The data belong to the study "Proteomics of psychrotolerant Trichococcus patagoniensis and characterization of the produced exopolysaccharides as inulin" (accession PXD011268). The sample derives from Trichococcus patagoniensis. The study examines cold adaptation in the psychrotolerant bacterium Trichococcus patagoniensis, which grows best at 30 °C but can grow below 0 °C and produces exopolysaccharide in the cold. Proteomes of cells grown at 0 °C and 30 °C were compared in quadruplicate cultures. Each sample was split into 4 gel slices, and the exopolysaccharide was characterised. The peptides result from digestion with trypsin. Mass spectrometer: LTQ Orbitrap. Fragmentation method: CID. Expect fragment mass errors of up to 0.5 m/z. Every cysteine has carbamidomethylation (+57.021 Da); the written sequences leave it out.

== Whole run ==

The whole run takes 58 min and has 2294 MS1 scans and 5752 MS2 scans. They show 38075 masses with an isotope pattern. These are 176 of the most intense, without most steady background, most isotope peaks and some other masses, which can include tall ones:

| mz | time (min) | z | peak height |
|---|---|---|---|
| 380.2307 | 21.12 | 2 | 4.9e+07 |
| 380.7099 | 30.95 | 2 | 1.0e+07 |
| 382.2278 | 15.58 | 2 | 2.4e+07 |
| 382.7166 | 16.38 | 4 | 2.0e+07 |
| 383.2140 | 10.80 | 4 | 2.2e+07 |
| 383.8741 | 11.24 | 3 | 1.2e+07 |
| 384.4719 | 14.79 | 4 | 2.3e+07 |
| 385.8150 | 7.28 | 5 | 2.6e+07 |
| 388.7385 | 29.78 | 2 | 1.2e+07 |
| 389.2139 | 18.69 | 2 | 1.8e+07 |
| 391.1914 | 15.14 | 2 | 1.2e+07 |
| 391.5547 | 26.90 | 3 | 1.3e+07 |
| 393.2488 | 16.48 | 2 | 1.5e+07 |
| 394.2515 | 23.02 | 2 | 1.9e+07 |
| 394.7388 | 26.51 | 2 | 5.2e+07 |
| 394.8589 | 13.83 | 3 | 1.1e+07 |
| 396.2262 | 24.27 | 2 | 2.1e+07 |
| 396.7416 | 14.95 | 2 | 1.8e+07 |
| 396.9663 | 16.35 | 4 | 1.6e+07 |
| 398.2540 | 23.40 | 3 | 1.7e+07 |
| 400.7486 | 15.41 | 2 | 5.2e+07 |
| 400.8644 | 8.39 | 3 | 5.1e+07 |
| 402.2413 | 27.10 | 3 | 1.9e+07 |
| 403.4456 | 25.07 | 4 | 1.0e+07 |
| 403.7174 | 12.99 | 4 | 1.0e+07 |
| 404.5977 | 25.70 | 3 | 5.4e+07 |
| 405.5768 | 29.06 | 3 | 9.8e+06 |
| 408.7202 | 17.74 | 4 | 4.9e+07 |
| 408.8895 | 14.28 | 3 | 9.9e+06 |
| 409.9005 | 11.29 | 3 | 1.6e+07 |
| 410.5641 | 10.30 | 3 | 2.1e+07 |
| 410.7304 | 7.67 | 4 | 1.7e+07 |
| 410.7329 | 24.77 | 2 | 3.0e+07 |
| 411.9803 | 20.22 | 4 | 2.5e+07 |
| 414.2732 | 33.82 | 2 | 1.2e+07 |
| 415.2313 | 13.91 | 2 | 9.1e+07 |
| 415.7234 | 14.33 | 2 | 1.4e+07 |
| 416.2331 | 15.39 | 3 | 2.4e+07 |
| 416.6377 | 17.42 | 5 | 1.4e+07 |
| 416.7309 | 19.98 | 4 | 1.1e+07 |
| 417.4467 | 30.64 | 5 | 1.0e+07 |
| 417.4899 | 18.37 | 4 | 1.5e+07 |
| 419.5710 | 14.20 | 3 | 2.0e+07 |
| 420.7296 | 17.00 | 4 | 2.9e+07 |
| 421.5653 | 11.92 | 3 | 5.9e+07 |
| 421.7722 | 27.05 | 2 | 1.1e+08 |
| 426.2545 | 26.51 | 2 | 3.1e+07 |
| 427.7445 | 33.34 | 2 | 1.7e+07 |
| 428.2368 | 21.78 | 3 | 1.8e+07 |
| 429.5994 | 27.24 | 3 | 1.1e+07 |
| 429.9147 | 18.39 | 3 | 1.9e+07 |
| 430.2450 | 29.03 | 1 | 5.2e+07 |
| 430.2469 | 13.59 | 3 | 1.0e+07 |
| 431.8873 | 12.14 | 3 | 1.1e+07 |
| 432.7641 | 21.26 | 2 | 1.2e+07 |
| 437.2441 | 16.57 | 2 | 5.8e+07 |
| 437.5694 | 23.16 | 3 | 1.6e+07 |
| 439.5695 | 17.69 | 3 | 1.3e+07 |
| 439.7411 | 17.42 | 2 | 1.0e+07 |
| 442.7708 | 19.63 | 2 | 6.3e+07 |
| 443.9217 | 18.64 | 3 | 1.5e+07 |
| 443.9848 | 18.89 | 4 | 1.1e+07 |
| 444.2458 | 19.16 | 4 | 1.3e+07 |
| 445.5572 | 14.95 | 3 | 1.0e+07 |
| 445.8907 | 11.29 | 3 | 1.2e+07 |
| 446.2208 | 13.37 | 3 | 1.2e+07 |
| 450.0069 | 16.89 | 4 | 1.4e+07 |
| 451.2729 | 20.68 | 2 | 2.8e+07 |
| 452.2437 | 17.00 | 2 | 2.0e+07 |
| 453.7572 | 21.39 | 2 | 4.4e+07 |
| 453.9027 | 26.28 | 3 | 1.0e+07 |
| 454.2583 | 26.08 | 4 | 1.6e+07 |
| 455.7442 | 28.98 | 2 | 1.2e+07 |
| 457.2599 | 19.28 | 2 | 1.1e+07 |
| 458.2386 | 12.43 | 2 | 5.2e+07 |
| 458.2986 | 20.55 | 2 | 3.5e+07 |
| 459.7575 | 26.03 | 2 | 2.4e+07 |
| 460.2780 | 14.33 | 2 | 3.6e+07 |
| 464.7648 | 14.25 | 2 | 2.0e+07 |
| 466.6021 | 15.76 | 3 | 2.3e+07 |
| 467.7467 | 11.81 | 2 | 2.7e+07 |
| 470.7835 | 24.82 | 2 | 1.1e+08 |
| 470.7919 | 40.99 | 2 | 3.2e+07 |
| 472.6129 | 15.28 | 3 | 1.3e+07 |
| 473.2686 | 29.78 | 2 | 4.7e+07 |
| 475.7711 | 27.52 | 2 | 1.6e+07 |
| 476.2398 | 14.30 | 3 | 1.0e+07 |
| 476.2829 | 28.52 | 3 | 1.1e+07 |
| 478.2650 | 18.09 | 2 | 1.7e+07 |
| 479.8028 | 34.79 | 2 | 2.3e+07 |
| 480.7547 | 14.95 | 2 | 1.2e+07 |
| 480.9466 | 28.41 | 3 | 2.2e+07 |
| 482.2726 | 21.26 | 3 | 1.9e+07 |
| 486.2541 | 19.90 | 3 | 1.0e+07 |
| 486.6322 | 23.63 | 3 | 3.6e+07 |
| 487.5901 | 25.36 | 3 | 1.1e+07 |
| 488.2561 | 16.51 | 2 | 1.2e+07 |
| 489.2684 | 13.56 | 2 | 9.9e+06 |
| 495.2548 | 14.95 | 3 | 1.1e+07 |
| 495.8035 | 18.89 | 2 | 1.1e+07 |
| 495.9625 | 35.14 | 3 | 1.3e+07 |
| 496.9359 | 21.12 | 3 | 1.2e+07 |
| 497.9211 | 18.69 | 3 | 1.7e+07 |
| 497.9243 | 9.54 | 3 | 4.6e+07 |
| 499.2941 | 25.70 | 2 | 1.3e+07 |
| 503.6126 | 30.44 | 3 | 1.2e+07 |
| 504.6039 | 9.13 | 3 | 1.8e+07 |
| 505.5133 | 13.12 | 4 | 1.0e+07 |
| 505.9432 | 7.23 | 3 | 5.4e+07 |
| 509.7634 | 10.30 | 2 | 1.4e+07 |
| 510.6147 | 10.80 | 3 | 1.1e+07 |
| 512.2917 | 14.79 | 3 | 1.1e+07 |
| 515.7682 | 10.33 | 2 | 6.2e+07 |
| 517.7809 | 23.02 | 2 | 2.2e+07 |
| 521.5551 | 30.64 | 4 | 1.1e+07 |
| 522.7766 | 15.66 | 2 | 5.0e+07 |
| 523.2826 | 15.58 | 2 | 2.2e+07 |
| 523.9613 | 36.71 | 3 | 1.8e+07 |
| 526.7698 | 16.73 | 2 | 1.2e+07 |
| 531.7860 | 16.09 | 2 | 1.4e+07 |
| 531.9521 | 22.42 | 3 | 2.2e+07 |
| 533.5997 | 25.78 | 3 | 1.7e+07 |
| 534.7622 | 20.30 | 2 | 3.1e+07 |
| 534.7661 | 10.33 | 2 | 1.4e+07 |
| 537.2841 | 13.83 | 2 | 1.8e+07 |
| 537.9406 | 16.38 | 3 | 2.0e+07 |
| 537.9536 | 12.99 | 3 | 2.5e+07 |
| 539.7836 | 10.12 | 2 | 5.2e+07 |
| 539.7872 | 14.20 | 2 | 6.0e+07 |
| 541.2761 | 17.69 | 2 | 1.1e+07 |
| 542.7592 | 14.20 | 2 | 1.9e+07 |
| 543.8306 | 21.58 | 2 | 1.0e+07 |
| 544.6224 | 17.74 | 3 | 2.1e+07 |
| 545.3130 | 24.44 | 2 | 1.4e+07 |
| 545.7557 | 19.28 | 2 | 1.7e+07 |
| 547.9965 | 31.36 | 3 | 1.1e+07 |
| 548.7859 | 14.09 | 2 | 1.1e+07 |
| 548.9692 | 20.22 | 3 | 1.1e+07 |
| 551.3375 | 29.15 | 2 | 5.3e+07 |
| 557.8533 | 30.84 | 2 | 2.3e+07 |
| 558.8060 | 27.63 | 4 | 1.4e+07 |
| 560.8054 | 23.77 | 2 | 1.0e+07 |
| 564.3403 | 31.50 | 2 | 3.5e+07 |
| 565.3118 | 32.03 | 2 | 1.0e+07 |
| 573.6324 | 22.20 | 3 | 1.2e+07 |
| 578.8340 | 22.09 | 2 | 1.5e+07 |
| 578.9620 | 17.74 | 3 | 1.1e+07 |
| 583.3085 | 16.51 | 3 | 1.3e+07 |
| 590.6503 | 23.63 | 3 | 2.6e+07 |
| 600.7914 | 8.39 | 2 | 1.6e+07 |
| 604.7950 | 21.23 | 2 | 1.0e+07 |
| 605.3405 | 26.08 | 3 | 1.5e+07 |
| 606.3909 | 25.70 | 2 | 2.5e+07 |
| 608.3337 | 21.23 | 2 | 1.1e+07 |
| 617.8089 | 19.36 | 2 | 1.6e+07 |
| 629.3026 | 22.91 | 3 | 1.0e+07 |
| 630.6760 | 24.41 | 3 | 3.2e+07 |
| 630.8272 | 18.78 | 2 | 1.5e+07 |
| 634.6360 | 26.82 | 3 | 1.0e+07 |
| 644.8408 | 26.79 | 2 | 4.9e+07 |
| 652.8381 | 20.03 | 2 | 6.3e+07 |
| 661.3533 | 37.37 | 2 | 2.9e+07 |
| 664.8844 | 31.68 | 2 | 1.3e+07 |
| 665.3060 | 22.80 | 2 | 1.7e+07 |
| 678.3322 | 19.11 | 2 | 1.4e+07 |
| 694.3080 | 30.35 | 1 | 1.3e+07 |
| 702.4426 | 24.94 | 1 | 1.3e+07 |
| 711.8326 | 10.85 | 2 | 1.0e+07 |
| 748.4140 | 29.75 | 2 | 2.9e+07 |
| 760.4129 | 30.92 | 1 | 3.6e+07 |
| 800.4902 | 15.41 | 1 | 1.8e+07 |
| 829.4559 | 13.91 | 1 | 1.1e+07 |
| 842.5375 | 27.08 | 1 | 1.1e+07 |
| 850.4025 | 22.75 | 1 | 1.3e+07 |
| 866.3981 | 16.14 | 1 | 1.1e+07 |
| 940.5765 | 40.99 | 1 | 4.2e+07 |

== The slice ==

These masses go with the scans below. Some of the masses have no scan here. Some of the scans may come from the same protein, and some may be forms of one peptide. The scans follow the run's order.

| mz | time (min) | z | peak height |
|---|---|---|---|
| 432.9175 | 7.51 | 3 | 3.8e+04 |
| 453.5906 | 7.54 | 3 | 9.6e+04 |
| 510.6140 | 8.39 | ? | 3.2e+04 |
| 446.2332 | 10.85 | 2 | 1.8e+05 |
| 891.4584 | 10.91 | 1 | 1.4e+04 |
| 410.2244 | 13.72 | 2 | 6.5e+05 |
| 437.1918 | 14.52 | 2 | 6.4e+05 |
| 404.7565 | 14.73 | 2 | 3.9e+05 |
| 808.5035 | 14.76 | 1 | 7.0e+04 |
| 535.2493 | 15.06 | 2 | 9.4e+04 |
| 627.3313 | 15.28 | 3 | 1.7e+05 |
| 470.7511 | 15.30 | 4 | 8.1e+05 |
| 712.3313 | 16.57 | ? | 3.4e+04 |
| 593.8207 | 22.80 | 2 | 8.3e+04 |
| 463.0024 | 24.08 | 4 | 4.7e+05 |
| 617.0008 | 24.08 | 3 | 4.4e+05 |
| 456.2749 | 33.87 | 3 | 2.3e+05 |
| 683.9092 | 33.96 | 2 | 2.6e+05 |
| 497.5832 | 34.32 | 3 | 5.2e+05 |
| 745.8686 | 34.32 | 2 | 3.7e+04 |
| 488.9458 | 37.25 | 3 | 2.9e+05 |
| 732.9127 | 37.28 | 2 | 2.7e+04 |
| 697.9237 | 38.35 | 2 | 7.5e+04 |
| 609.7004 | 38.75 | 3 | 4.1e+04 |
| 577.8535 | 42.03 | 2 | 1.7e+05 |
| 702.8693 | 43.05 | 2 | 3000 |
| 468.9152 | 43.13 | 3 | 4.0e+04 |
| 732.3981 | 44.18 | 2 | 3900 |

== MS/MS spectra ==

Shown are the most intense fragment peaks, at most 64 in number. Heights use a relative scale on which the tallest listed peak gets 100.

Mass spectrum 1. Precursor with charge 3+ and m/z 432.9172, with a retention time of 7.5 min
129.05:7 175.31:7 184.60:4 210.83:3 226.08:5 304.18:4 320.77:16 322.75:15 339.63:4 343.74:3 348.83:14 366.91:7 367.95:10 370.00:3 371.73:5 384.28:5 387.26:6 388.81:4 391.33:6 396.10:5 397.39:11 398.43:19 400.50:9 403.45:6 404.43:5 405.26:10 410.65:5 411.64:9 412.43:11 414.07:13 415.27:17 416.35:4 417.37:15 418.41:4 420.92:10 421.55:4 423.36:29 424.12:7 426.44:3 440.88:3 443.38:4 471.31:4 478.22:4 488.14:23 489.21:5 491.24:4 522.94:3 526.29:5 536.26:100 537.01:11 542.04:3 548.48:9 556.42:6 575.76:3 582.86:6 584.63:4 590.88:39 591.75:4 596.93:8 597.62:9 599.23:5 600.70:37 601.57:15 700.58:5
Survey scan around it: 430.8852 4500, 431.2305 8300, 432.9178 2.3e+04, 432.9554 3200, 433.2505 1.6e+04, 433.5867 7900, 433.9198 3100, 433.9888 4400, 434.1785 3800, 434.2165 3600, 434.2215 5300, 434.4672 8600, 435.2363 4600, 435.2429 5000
Identified fragments:
m/z 175.31: y1 +R
m/z 417.37: y3 +QN
m/z 700.58: y6 +VLA
m/z 536.26: y10++
m/z 600.70: y11++ +K
m/z 412.43: b4
m/z 597.62: b6 +GK
m/z 348.83: b7++ +V
m/z 405.26: b8++ +L
m/z 418.41: y3 iso1
Call: PKGEGKVLAQNR
Conf.: 0.99

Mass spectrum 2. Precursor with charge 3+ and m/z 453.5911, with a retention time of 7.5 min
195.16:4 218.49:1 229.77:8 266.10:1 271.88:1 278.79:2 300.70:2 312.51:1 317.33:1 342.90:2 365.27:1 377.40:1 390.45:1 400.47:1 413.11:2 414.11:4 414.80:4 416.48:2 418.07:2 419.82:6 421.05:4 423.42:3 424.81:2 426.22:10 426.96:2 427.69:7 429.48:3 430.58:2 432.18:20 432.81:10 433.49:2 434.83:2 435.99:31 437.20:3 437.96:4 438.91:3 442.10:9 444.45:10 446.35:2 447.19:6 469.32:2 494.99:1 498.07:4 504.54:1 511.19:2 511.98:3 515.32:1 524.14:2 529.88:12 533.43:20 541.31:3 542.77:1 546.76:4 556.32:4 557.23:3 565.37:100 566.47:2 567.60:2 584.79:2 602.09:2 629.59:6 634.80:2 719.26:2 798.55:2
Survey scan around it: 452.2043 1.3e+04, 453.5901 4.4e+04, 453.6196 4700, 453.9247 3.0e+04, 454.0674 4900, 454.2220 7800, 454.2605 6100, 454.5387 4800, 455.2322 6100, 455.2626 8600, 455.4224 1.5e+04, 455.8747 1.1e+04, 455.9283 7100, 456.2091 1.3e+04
Identified fragments:
m/z 556.32: y5
m/z 529.88: y9++
m/z 565.37: y10++ +A
m/z 629.59: y11++ +Q
Call: TQAM[Oxidation]INKGVKPR
Conf.: 0.99

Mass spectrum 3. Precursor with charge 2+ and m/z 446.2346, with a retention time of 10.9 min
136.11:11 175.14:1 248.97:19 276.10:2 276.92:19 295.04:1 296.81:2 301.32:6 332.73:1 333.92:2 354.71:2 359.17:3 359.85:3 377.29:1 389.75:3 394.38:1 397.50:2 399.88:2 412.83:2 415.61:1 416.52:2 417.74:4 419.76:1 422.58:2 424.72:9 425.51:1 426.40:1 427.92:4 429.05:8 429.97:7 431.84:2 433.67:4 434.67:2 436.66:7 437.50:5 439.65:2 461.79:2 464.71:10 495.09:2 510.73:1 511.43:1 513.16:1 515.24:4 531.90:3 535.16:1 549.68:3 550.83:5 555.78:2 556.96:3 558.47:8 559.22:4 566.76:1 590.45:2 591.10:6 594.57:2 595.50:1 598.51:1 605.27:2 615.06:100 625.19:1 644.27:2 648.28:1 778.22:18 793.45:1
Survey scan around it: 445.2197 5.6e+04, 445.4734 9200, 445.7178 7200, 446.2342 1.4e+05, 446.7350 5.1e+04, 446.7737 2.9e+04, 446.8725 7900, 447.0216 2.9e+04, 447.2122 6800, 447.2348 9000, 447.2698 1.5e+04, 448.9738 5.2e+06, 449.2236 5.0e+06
Identified fragments:
m/z 615.06: y6
m/z 778.22: y7 +Y
m/z 389.75: y7++
m/z 276.92: b2 +IY
m/z 591.10: b5 +GQE
m/z 248.97: a2
m/z 136.11: Imm-Y
Call: IYGQEPGK
Conf.: 0.98

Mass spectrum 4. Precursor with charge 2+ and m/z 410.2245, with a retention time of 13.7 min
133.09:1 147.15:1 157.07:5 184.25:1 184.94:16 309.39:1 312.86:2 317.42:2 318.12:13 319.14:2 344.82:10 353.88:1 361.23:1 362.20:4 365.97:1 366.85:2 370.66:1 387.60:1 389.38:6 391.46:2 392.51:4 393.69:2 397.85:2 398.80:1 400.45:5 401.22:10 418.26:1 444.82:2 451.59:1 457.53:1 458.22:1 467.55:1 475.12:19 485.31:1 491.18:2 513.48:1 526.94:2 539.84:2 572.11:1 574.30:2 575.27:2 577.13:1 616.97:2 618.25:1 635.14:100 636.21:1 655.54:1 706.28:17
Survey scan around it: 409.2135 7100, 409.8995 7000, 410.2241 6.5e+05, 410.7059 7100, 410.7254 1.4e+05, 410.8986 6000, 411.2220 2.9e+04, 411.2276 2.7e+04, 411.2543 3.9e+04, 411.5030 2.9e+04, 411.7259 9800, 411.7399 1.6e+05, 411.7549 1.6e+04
Identified fragments:
m/z 362.20: y3 +NTK
m/z 475.12: y4 +L
m/z 635.14: y5 +C
m/z 318.12: y5++
m/z 706.28: y6 +A
m/z 184.94: b2 +LA
m/z 157.07: a2
m/z 344.82: b3 or y6-H2O++
m/z 401.22: precursor-H2O++
m/z 636.21: y5 iso1
Call: LACLNTK
Conf.: 0.99

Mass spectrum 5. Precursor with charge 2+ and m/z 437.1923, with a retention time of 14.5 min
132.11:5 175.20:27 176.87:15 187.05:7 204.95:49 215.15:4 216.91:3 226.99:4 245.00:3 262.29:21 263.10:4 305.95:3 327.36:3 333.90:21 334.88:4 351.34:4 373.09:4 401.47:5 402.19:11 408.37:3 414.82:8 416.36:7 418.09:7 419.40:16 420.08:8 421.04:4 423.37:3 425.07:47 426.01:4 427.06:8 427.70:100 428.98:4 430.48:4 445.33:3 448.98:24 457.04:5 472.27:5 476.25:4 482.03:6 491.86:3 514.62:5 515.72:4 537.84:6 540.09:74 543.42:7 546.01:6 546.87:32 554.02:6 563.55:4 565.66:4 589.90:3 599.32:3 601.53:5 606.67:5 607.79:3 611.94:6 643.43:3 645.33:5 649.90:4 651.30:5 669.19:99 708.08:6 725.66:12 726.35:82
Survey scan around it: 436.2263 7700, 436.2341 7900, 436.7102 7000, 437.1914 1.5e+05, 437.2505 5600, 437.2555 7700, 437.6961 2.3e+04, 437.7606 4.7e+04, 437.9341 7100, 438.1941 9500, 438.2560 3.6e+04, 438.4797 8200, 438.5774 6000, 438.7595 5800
Identified fragments:
m/z 175.20: y1 +R
m/z 425.07: y3 +YS
m/z 540.09: y4 +D
m/z 669.19: y5 +E
m/z 726.35: y6 +G
m/z 204.95: b2 +FG
m/z 333.90: b3 +E
m/z 448.98: b4 +D
m/z 245.00: y2-NH3
m/z 187.05: b2-H2O
m/z 176.87: a2
m/z 305.95: a3
m/z 427.70: precursor-H2O++
m/z 426.01: y3 iso1
Call: FGEDYSR
Conf.: 0.99

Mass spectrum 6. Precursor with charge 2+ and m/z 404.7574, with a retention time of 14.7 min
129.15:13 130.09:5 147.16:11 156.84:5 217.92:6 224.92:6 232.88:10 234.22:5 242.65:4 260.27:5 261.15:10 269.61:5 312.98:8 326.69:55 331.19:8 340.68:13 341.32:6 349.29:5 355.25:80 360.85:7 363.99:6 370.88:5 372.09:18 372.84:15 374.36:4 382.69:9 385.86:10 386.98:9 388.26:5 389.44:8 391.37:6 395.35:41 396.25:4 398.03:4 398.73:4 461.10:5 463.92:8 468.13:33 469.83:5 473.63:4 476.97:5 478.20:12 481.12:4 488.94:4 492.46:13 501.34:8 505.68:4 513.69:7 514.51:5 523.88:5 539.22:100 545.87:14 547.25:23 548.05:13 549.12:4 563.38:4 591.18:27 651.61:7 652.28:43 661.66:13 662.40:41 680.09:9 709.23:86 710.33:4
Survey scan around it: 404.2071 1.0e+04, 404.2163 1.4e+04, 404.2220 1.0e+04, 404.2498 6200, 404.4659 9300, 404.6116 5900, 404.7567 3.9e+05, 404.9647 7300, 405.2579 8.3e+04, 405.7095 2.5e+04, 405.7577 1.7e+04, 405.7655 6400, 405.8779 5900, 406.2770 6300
Identified fragments:
m/z 147.16: y1 +K
m/z 217.92: y2 +A
m/z 331.19: y3 +L
m/z 468.13: y4 +H
m/z 539.22: y5 +A
m/z 652.28: y6 +I
m/z 326.69: y6++
m/z 709.23: y7 +G
m/z 355.25: y7++
m/z 478.20: b5
m/z 591.18: b6 +L
m/z 662.40: b7 +A
m/z 129.15: a2 or y1-H2O
m/z 395.35: precursor-H2O++
m/z 710.33: y7 iso1
Call: VGIAHLAK
Conf.: 0.99

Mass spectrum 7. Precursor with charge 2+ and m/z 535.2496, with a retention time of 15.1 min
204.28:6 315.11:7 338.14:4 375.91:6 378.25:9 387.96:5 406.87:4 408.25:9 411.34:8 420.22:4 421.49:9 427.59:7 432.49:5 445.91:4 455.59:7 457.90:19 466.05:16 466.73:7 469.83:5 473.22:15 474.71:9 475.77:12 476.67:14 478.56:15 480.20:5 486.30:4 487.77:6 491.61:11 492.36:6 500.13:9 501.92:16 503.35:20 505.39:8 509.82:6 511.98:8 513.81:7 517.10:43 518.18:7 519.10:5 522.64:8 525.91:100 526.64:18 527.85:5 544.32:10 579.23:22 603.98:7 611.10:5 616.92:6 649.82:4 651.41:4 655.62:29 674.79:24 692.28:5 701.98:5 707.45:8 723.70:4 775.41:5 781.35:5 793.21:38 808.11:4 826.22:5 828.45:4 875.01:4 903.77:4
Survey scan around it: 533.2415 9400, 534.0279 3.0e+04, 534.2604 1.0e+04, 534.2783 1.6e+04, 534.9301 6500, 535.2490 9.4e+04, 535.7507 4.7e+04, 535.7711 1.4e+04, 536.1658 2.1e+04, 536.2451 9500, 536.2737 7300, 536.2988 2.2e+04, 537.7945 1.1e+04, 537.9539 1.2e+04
Identified fragments:
m/z 204.28: y2 +GK
m/z 466.05: y4 +M[Oxidation]D
m/z 579.23: y5 +I
m/z 692.28: y6 +I
m/z 793.21: y7 +T
m/z 378.25: b3 +M[Oxidation]ET
m/z 775.41: y7-H2O
m/z 473.22: b4-H2O
m/z 525.91: precursor-H2O++
Call: M[Oxidation]ETIIM[Oxidation]DGK
Conf.: 0.98

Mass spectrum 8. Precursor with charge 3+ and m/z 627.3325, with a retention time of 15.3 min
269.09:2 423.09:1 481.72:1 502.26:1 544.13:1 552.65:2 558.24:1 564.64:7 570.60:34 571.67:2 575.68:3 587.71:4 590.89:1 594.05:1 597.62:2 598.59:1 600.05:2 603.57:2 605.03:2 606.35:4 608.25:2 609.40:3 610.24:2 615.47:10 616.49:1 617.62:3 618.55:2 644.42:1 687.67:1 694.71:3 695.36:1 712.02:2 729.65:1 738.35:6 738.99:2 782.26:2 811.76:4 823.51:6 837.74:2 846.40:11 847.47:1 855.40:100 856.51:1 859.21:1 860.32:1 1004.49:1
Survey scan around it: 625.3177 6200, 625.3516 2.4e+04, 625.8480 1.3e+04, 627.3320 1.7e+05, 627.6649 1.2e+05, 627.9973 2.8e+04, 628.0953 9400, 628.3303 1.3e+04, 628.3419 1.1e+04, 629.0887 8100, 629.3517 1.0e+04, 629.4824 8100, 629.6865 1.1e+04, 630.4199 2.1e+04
Identified fragments:
m/z 587.71: y10++
m/z 855.40: y15++
m/z 570.60: y15+++
m/z 575.68: b11++
m/z 846.40: y15-H2O++
Call: AVSM[Oxidation]STLSNKDVENIKK
Conf.: 0.99

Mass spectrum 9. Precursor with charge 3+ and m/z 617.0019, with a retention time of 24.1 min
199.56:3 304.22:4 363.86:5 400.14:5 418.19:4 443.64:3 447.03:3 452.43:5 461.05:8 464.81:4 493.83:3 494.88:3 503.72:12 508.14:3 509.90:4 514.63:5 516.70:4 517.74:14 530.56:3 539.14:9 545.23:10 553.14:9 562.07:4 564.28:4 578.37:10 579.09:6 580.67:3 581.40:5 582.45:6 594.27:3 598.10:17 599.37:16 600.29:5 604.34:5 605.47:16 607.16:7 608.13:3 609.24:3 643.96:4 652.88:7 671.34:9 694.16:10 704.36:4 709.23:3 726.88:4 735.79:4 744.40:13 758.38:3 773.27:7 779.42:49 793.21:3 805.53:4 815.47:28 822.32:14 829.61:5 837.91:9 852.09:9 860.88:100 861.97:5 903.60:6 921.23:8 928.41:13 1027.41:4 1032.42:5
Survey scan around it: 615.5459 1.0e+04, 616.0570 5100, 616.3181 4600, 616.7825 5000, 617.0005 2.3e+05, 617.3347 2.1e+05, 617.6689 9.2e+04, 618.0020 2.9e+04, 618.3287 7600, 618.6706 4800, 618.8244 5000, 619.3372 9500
Identified fragments:
m/z 304.22: y2 +ER
m/z 545.23: y4 +QL
m/z 744.40: y6 +QA
m/z 815.47: y7 +A
m/z 928.41: y8 +I
m/z 464.81: y8++
m/z 1027.41: y9 +V
m/z 578.37: y10++ +K
m/z 671.34: y12++ +AD
m/z 735.79: y13++ +E
m/z 779.42: y14++ +S
m/z 860.88: y15++ +Y
m/z 508.14: b4
m/z 579.09: b5 +A
m/z 694.16: b6 +D
m/z 822.32: b7 +K
m/z 921.23: b8 +V
m/z 461.05: b8++
m/z 517.74: b9++ +I
m/z 652.88: b12++ +AQA
m/z 837.91: b15++ +QLE
m/z 400.14: y3-NH3
m/z 598.10: y5-H2O
m/z 599.37: y5-NH3
m/z 852.09: y15-H2O++
m/z 553.14: b10++ or b15-H2O+++
m/z 600.29: y5-NH3 iso1
Call: KYSEADKVIAQAQLER
Conf.: 0.99

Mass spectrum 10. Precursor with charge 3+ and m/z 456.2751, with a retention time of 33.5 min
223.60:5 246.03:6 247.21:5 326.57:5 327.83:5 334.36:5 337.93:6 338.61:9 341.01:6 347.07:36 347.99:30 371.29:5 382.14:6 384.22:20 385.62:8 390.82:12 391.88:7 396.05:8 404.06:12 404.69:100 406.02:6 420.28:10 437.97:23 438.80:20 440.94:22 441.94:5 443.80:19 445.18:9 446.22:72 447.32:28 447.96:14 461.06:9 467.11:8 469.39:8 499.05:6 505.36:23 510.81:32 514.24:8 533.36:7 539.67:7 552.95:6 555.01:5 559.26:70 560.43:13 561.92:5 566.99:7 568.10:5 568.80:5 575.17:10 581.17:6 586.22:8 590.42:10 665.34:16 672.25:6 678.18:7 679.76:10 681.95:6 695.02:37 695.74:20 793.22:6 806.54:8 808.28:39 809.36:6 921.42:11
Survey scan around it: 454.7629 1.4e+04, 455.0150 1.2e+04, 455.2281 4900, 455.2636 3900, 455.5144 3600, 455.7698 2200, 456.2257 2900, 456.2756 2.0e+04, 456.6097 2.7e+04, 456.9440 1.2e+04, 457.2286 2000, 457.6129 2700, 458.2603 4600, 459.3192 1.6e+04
Identified fragments:
m/z 347.07: y3 +DGR
m/z 446.22: y4 +V
m/z 559.26: y5 +L
m/z 672.25: y6 +L
m/z 808.28: b7
m/z 404.69: b7++
m/z 921.42: b8 +L
m/z 461.06: b8++
m/z 510.81: b9++ +V
m/z 384.22: y7-H2O++
m/z 447.32: y4 iso1
m/z 560.43: y5 iso1
m/z 809.36: b7 iso1
Call: KLPENLLLVDGR
Conf.: 0.90

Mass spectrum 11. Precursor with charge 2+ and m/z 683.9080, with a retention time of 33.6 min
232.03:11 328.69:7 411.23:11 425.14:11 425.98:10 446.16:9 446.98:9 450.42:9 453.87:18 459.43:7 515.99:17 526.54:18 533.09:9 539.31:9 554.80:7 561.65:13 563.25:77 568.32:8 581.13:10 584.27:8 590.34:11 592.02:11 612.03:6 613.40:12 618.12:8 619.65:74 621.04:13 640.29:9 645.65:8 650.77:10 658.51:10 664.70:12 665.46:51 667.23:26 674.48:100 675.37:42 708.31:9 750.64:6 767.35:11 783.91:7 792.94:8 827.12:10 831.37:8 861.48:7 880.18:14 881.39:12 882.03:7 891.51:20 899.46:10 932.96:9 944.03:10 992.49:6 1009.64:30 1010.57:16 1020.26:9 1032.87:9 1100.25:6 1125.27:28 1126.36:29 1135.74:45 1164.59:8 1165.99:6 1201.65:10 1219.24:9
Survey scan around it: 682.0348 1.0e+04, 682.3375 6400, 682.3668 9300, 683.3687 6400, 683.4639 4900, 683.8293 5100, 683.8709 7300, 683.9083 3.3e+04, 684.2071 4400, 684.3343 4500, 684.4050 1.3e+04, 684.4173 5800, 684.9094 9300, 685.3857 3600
Identified fragments:
m/z 232.03: y2 +GR
m/z 446.16: y4 +VD
m/z 899.46: y8
m/z 563.25: y10++ +PE
m/z 619.65: y11++ +L
m/z 1135.74: b10
m/z 568.32: b10++
m/z 767.35: y7-H2O
m/z 992.49: a9
m/z 1164.59: a11
m/z 450.42: y8++ or b4-H2O
m/z 674.48: precursor-H2O++
Call: KLPENLLLVDGR
Conf.: 0.90

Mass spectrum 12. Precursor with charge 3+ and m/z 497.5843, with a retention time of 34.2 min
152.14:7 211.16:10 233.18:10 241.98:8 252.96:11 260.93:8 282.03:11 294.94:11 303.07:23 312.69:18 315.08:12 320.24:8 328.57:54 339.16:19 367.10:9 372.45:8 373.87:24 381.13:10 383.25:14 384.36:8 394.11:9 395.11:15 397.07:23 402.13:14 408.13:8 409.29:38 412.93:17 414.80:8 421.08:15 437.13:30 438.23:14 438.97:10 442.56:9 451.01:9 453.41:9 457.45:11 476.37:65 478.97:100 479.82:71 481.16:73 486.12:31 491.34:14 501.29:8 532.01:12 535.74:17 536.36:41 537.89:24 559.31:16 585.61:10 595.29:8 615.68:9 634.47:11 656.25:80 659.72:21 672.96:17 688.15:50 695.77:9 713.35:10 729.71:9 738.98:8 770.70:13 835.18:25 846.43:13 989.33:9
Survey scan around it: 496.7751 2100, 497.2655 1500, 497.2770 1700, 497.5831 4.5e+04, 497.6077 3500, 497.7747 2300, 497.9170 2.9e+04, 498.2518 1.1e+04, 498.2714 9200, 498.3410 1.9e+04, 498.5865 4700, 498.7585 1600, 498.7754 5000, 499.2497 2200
Identified fragments:
m/z 656.25: y6
m/z 328.57: y6++
m/z 402.13: y7++ +F
m/z 615.68: y10++ +IQW
m/z 260.93: b2 +M[Oxidation]L
m/z 373.87: b3 +I
m/z 688.15: b5 +QW
m/z 835.18: b6 +F
m/z 409.29: b6-H2O++
m/z 486.12: b8-H2O++
m/z 559.31: y9++ or y5
m/z 989.33: y8 or b8
Call: M[Oxidation]LIQWFPGHM[Oxidation]AK
Conf.: 0.95

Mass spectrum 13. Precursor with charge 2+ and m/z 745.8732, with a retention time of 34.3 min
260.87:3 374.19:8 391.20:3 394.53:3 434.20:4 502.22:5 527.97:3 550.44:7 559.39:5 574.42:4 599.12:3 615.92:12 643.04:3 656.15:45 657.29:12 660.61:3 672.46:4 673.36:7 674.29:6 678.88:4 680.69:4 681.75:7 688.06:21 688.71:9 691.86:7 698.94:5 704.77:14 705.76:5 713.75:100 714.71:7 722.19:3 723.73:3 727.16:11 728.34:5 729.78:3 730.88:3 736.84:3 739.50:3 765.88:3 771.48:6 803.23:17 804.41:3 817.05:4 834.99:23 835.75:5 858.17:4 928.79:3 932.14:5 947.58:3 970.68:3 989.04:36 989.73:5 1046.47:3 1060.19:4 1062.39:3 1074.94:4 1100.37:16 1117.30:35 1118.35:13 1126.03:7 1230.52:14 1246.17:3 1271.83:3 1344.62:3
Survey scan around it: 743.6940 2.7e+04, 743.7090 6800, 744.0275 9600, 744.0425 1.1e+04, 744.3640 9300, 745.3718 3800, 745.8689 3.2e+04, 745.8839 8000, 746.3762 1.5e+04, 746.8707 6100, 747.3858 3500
The same neutral mass as scan 12, in a different charge state and at about the same time. The peaks in common include scan 12's b2, b3, b5, b6, y6 and y10++.
Identified fragments:
m/z 656.15: y6
m/z 803.23: y7 +F
m/z 989.04: y8 +W
m/z 1117.30: y9 +Q
m/z 1230.52: y10 +I
m/z 615.92: y10++
m/z 260.87: b2 +M[Oxidation]L
m/z 374.19: b3 +I
m/z 688.06: b5 +QW
m/z 834.99: b6 +F
m/z 1344.62: b11
m/z 1100.37: y9-NH3
m/z 736.84: precursor-H2O++
m/z 657.29: y6 iso1
m/z 804.41: y7 iso1
m/z 1118.35: y9 iso1
Call: M[Oxidation]LIQWFPGHM[Oxidation]AK
Conf.: 0.99

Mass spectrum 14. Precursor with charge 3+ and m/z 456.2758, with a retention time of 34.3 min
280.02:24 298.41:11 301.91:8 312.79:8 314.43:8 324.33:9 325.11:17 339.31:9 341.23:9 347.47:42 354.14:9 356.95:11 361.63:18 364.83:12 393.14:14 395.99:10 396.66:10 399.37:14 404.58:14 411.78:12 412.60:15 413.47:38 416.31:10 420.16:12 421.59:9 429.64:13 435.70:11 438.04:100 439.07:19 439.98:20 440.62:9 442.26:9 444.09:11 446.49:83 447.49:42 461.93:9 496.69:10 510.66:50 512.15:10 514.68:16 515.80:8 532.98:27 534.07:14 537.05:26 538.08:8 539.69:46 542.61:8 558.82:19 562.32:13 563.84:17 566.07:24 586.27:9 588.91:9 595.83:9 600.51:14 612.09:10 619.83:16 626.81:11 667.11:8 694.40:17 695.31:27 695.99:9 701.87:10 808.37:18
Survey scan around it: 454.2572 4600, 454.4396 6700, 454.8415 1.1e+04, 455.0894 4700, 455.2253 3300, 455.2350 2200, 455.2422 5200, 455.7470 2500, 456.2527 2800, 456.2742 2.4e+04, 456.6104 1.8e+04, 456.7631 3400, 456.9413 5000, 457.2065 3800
Same precursor as scan 10. The peaks in common include scan 10's b9++, y3 and y4.
Identified fragments:
m/z 347.47: y3 +DGR
m/z 446.49: y4 +V
m/z 619.83: y11++
m/z 339.31: b3 +KLP
m/z 510.66: b9++
Call: KLPENLLLVDGR
Conf.: 0.90

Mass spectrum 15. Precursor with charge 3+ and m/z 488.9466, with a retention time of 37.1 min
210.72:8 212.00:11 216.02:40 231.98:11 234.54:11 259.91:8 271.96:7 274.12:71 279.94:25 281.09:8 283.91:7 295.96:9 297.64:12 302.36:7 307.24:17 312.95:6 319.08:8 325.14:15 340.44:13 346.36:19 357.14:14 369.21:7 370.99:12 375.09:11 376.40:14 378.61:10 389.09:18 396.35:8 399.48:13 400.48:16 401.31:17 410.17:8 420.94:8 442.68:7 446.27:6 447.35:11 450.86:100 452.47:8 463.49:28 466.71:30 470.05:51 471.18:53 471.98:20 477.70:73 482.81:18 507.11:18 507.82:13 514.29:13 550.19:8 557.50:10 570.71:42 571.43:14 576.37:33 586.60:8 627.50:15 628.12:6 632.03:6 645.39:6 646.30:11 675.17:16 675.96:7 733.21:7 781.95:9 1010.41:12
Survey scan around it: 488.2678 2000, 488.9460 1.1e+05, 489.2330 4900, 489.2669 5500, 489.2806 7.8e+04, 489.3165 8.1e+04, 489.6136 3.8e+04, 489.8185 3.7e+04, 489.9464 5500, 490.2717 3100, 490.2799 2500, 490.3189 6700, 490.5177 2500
Identified fragments:
m/z 400.48: y3 +KPR
m/z 514.29: y4 +N
m/z 571.43: y5 +G
m/z 399.48: y7++ +II
m/z 570.71: y10++ +IDD
m/z 627.50: y11++ +L
m/z 212.00: b2 +NP
m/z 325.14: b3 +L
m/z 646.30: b12++
m/z 307.24: b3-H2O
Call: NPLIDDIIGNKPR
Conf.: 0.99

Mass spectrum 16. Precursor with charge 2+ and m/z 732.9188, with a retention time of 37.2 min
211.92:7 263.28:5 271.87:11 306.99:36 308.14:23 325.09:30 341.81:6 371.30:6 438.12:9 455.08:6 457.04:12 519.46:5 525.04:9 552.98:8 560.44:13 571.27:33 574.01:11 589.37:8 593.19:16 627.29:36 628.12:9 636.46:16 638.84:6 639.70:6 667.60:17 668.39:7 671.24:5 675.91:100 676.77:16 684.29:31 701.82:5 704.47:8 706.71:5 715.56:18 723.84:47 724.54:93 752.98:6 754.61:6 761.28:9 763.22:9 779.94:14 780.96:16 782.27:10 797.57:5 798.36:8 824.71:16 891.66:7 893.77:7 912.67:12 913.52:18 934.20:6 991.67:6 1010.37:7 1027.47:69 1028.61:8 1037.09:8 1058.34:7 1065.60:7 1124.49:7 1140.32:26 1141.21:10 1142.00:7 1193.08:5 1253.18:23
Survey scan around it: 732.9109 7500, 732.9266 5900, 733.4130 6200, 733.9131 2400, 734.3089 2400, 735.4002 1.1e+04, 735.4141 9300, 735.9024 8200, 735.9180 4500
The same neutral mass as scan 15, in a different charge state and at about the same time. Recurring here: that scan's b2, b3, y5 and y11++.
Identified fragments:
m/z 571.27: y5
m/z 684.29: y6 +I
m/z 1027.47: y9 +DDI
m/z 627.29: y11++ +LI
m/z 675.91: y12++ +P
m/z 211.92: b2 +NP
m/z 325.09: b3 +L
m/z 438.12: b4 +I
m/z 1065.60: b10
m/z 1010.37: y9-NH3
m/z 306.99: b3-H2O
m/z 763.22: b7-H2O
m/z 723.84: precursor-H2O++
m/z 1028.61: y9 iso1
Call: NPLIDDIIGNKPR
Conf.: 0.99

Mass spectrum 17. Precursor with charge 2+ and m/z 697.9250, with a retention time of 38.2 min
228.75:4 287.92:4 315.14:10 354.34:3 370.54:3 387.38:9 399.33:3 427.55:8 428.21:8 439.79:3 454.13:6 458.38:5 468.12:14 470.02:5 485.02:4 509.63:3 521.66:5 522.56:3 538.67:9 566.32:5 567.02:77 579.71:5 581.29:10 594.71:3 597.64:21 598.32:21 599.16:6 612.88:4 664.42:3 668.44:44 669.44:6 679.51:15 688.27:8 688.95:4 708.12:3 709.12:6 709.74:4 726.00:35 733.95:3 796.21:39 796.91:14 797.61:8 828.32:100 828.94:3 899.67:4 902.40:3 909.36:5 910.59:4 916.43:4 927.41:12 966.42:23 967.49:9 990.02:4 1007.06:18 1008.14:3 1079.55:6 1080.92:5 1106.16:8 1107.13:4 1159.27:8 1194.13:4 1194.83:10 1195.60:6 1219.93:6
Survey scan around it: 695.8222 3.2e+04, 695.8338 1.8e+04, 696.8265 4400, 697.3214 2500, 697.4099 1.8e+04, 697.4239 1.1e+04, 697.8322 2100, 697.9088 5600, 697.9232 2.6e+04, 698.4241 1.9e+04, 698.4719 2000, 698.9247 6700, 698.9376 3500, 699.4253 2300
Identified fragments:
m/z 287.92: y2 +IR
m/z 828.32: y8
m/z 927.41: y9 +V
m/z 468.12: b5
m/z 567.02: b6 +V
m/z 664.42: b7 +P
m/z 909.36: y9-H2O
m/z 688.95: precursor-H2O++
Call: AILGLVPPTTGSIR
Conf.: 0.90

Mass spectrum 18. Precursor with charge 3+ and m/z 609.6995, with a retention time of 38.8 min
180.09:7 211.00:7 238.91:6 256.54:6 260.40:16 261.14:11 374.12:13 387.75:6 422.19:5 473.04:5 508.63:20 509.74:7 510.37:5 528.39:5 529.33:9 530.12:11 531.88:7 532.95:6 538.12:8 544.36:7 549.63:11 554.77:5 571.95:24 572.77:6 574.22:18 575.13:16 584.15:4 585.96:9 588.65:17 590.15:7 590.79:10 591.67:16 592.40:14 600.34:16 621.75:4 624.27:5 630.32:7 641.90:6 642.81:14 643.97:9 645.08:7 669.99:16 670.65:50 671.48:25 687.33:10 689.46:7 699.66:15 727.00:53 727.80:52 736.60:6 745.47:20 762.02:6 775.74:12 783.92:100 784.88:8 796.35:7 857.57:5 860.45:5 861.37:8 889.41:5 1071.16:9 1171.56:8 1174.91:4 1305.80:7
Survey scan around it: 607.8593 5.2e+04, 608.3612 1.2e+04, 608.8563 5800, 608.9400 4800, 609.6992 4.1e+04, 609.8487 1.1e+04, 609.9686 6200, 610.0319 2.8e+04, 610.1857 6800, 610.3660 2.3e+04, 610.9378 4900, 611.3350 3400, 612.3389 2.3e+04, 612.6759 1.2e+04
Identified fragments:
m/z 860.45: y8
m/z 585.96: y11++ +PNV
m/z 642.81: y12++ +I
m/z 857.57: y16++
m/z 544.36: b5
m/z 528.39: y10-H2O++
m/z 261.14: y2 or b2
m/z 374.12: b3 or y3
m/z 670.65: y13++ or b13++
m/z 727.00: y14++ or b14++
m/z 783.92: y15++ or b15++
Call: LM[Oxidation]ILGIPNVGKSTLINK
Conf.: 0.99

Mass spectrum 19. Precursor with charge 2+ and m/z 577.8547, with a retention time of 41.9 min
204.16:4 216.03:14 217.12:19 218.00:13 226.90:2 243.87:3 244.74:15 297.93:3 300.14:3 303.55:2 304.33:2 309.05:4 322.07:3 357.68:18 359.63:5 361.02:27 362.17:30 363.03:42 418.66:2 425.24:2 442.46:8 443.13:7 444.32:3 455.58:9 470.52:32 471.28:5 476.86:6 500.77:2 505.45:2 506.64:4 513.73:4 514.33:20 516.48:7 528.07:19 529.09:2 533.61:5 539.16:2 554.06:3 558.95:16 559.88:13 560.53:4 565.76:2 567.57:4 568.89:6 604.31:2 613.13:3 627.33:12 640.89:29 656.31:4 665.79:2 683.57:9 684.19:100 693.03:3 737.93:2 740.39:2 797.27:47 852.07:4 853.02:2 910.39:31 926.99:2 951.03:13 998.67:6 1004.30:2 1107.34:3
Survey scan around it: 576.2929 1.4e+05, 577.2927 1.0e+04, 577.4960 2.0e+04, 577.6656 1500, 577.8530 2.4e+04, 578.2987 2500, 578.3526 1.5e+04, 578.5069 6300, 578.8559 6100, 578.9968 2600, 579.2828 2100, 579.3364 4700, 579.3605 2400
Identified fragments:
m/z 514.33: y5
m/z 627.33: y6 +I
m/z 684.19: y7 +G
m/z 797.27: y8 +L
m/z 910.39: y9 +I
m/z 455.58: y9++
m/z 244.74: b2 +LM
m/z 528.07: b5 +ILG
m/z 226.90: b2-H2O
m/z 217.12: a2
m/z 443.13: a4
m/z 529.09: b5 iso1
Call: LMILGIPNVGK
Conf.: 0.99

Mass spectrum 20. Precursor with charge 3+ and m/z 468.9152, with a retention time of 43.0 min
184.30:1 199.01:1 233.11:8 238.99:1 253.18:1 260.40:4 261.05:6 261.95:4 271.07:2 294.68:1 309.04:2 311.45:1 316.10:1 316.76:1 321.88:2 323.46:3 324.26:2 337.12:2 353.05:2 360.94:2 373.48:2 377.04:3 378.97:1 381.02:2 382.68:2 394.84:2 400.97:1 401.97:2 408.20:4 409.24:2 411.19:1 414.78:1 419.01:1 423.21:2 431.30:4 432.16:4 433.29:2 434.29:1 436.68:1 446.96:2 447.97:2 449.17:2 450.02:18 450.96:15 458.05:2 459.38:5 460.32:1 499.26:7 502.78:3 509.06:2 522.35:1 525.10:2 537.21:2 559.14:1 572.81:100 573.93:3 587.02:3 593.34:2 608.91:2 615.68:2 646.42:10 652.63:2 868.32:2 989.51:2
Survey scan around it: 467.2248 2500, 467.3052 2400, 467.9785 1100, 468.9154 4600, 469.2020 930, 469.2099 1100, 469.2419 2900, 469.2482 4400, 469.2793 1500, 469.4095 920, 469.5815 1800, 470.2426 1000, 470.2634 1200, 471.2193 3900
Identified fragments:
m/z 499.26: y9++
m/z 572.81: y10++ +F
m/z 646.42: y11++ +F
m/z 261.05: b2 +LF
m/z 408.20: b3 +F
m/z 537.21: b4 +E
m/z 459.38: b8-H2O++
m/z 233.11: a2
Call: LFFEDLVARSAH
Conf.: 0.98

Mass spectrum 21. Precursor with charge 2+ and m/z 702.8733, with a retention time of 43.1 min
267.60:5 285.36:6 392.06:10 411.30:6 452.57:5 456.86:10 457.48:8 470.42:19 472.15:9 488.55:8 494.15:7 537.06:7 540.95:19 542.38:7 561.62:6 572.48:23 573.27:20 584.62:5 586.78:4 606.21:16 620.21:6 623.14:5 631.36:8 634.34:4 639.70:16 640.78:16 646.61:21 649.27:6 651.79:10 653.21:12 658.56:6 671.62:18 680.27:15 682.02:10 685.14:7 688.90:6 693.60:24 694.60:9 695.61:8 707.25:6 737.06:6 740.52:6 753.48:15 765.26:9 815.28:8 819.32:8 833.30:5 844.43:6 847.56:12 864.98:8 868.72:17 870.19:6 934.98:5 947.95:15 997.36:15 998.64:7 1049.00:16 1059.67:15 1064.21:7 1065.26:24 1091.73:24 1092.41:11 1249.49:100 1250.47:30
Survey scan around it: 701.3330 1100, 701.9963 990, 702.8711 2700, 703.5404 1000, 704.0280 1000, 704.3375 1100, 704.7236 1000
Identified fragments:
m/z 470.42: y4
m/z 753.48: y7 +LVA
m/z 868.72: y8 +D
m/z 997.36: y9 +E
m/z 646.61: y11++ +FF
m/z 765.26: b6
m/z 1091.73: b9 +VAR
m/z 1249.49: b11 +SA
m/z 634.34: b5-H2O
m/z 1250.47: b11 iso1
Call: LFFEDLVARSAH
Conf.: 0.99

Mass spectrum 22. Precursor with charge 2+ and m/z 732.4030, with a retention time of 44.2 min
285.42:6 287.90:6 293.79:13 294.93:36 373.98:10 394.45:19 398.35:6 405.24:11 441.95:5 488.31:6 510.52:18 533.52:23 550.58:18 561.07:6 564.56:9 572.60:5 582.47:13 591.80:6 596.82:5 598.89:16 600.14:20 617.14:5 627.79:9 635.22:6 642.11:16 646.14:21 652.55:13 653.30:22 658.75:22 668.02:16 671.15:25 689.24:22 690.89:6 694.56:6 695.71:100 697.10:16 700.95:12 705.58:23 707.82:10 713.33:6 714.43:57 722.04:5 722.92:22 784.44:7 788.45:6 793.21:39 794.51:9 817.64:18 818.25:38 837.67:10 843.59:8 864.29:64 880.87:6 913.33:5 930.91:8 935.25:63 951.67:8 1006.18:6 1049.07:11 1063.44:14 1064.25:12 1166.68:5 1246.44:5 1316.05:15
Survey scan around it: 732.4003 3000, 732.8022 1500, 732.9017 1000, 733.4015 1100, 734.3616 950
Identified fragments:
m/z 646.14: y6
m/z 793.21: y7 +F
m/z 864.29: y8 +A
m/z 935.25: y9 +A
m/z 1063.44: y11 +GA
m/z 287.90: b3 +GTE
m/z 600.14: b7
m/z 671.15: b8 +A
m/z 818.25: b9 +F
m/z 1246.44: b13
m/z 913.33: b10-H2O
m/z 653.30: y13++ or b8-H2O
Call: GTELGAAAFIPFAAK
Conf.: 0.99

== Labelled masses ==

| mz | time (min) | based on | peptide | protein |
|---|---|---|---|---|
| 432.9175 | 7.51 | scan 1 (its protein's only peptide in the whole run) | PKGEGKVLAQNR | smpB (rests on one peptide) |
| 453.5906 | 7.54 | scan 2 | TQAM[Oxidation]INKGVKPR | Ribosome biogenesis GTPase A (A0A2T5IKU9) |
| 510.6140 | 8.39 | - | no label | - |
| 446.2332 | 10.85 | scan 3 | IYGQEPGK | Zinc transport system ATP-binding protein (A0A2T5IQ06) |
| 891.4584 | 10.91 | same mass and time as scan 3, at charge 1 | IYGQEPGK | Zinc transport system ATP-binding protein (A0A2T5IQ06) |
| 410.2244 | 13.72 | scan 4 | LACLNTK | Zinc transport system ATP-binding protein (A0A2T5IQ06) |
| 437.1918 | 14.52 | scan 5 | FGEDYSR | Ribosome biogenesis GTPase A (A0A2T5IKU9) |
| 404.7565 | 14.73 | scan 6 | VGIAHLAK | Zinc transport system ATP-binding protein (A0A2T5IQ06) |
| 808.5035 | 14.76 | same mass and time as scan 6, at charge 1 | VGIAHLAK | Zinc transport system ATP-binding protein (A0A2T5IQ06) |
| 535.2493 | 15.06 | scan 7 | M[Oxidation]ETIIM[Oxidation]DGK | folD |
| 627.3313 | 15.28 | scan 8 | AVSM[Oxidation]STLSNKDVENIKK | Ribosome biogenesis GTPase A (A0A2T5IKU9) |
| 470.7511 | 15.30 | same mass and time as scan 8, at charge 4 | AVSM[Oxidation]STLSNKDVENIKK | Ribosome biogenesis GTPase A (A0A2T5IKU9) |
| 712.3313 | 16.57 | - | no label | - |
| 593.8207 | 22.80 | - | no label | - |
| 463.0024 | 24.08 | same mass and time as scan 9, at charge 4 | KYSEADKVIAQAQLER | Zinc transport system ATP-binding protein (A0A2T5IQ06) |
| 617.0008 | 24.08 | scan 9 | KYSEADKVIAQAQLER | Zinc transport system ATP-binding protein (A0A2T5IQ06) |
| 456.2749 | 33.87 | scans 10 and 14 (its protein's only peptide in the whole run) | KLPENLLLVDGR | Uncharacterized protein (A0A2T5IF50) (rests on one peptide) |
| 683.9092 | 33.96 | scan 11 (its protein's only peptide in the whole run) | KLPENLLLVDGR | Uncharacterized protein (A0A2T5IF50) (rests on one peptide) |
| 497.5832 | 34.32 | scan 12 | M[Oxidation]LIQWFPGHM[Oxidation]AK | Ribosome biogenesis GTPase A (A0A2T5IKU9) |
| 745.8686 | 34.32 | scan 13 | M[Oxidation]LIQWFPGHM[Oxidation]AK | Ribosome biogenesis GTPase A (A0A2T5IKU9) |
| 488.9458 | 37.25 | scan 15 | NPLIDDIIGNKPR | Ribosome biogenesis GTPase A (A0A2T5IKU9) |
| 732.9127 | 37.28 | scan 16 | NPLIDDIIGNKPR | Ribosome biogenesis GTPase A (A0A2T5IKU9) |
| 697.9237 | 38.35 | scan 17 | AILGLVPPTTGSIR | Zinc transport system ATP-binding protein (A0A2T5IQ06) |
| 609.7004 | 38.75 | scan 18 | LM[Oxidation]ILGIPNVGKSTLINK | Ribosome biogenesis GTPase A (A0A2T5IKU9) |
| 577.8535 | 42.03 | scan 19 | LMILGIPNVGK | Ribosome biogenesis GTPase A (A0A2T5IKU9) |
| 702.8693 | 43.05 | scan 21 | LFFEDLVARSAH | Putative glutamine amidotransferase (A0A2T5IIT3) |
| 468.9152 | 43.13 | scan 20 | LFFEDLVARSAH | Putative glutamine amidotransferase (A0A2T5IIT3) |
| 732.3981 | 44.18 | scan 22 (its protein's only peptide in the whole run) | GTELGAAAFIPFAAK | Ribosomal RNA small subunit methyltransferase E (A0A2T5IKD4) (rests on one peptide) |

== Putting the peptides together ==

- Scans 2, 5, 8, 12, 13, 15, 16, 18 and 19: 7 peptides of Ribosome biogenesis GTPase A (C8U37_10814, A0A2T5IKU9). These scans cover residues 1-12, 41-53, 84-100, 110-121, 125-141 and 251-257 of its 292 residues.
- Scans 3, 4, 6, 9 and 17: 5 peptides of Zinc transport system ATP-binding protein (C8U37_10215, A0A2T5IQ06). These scans cover residues 50-71, 111-134 and 208-214 of its 257 residues.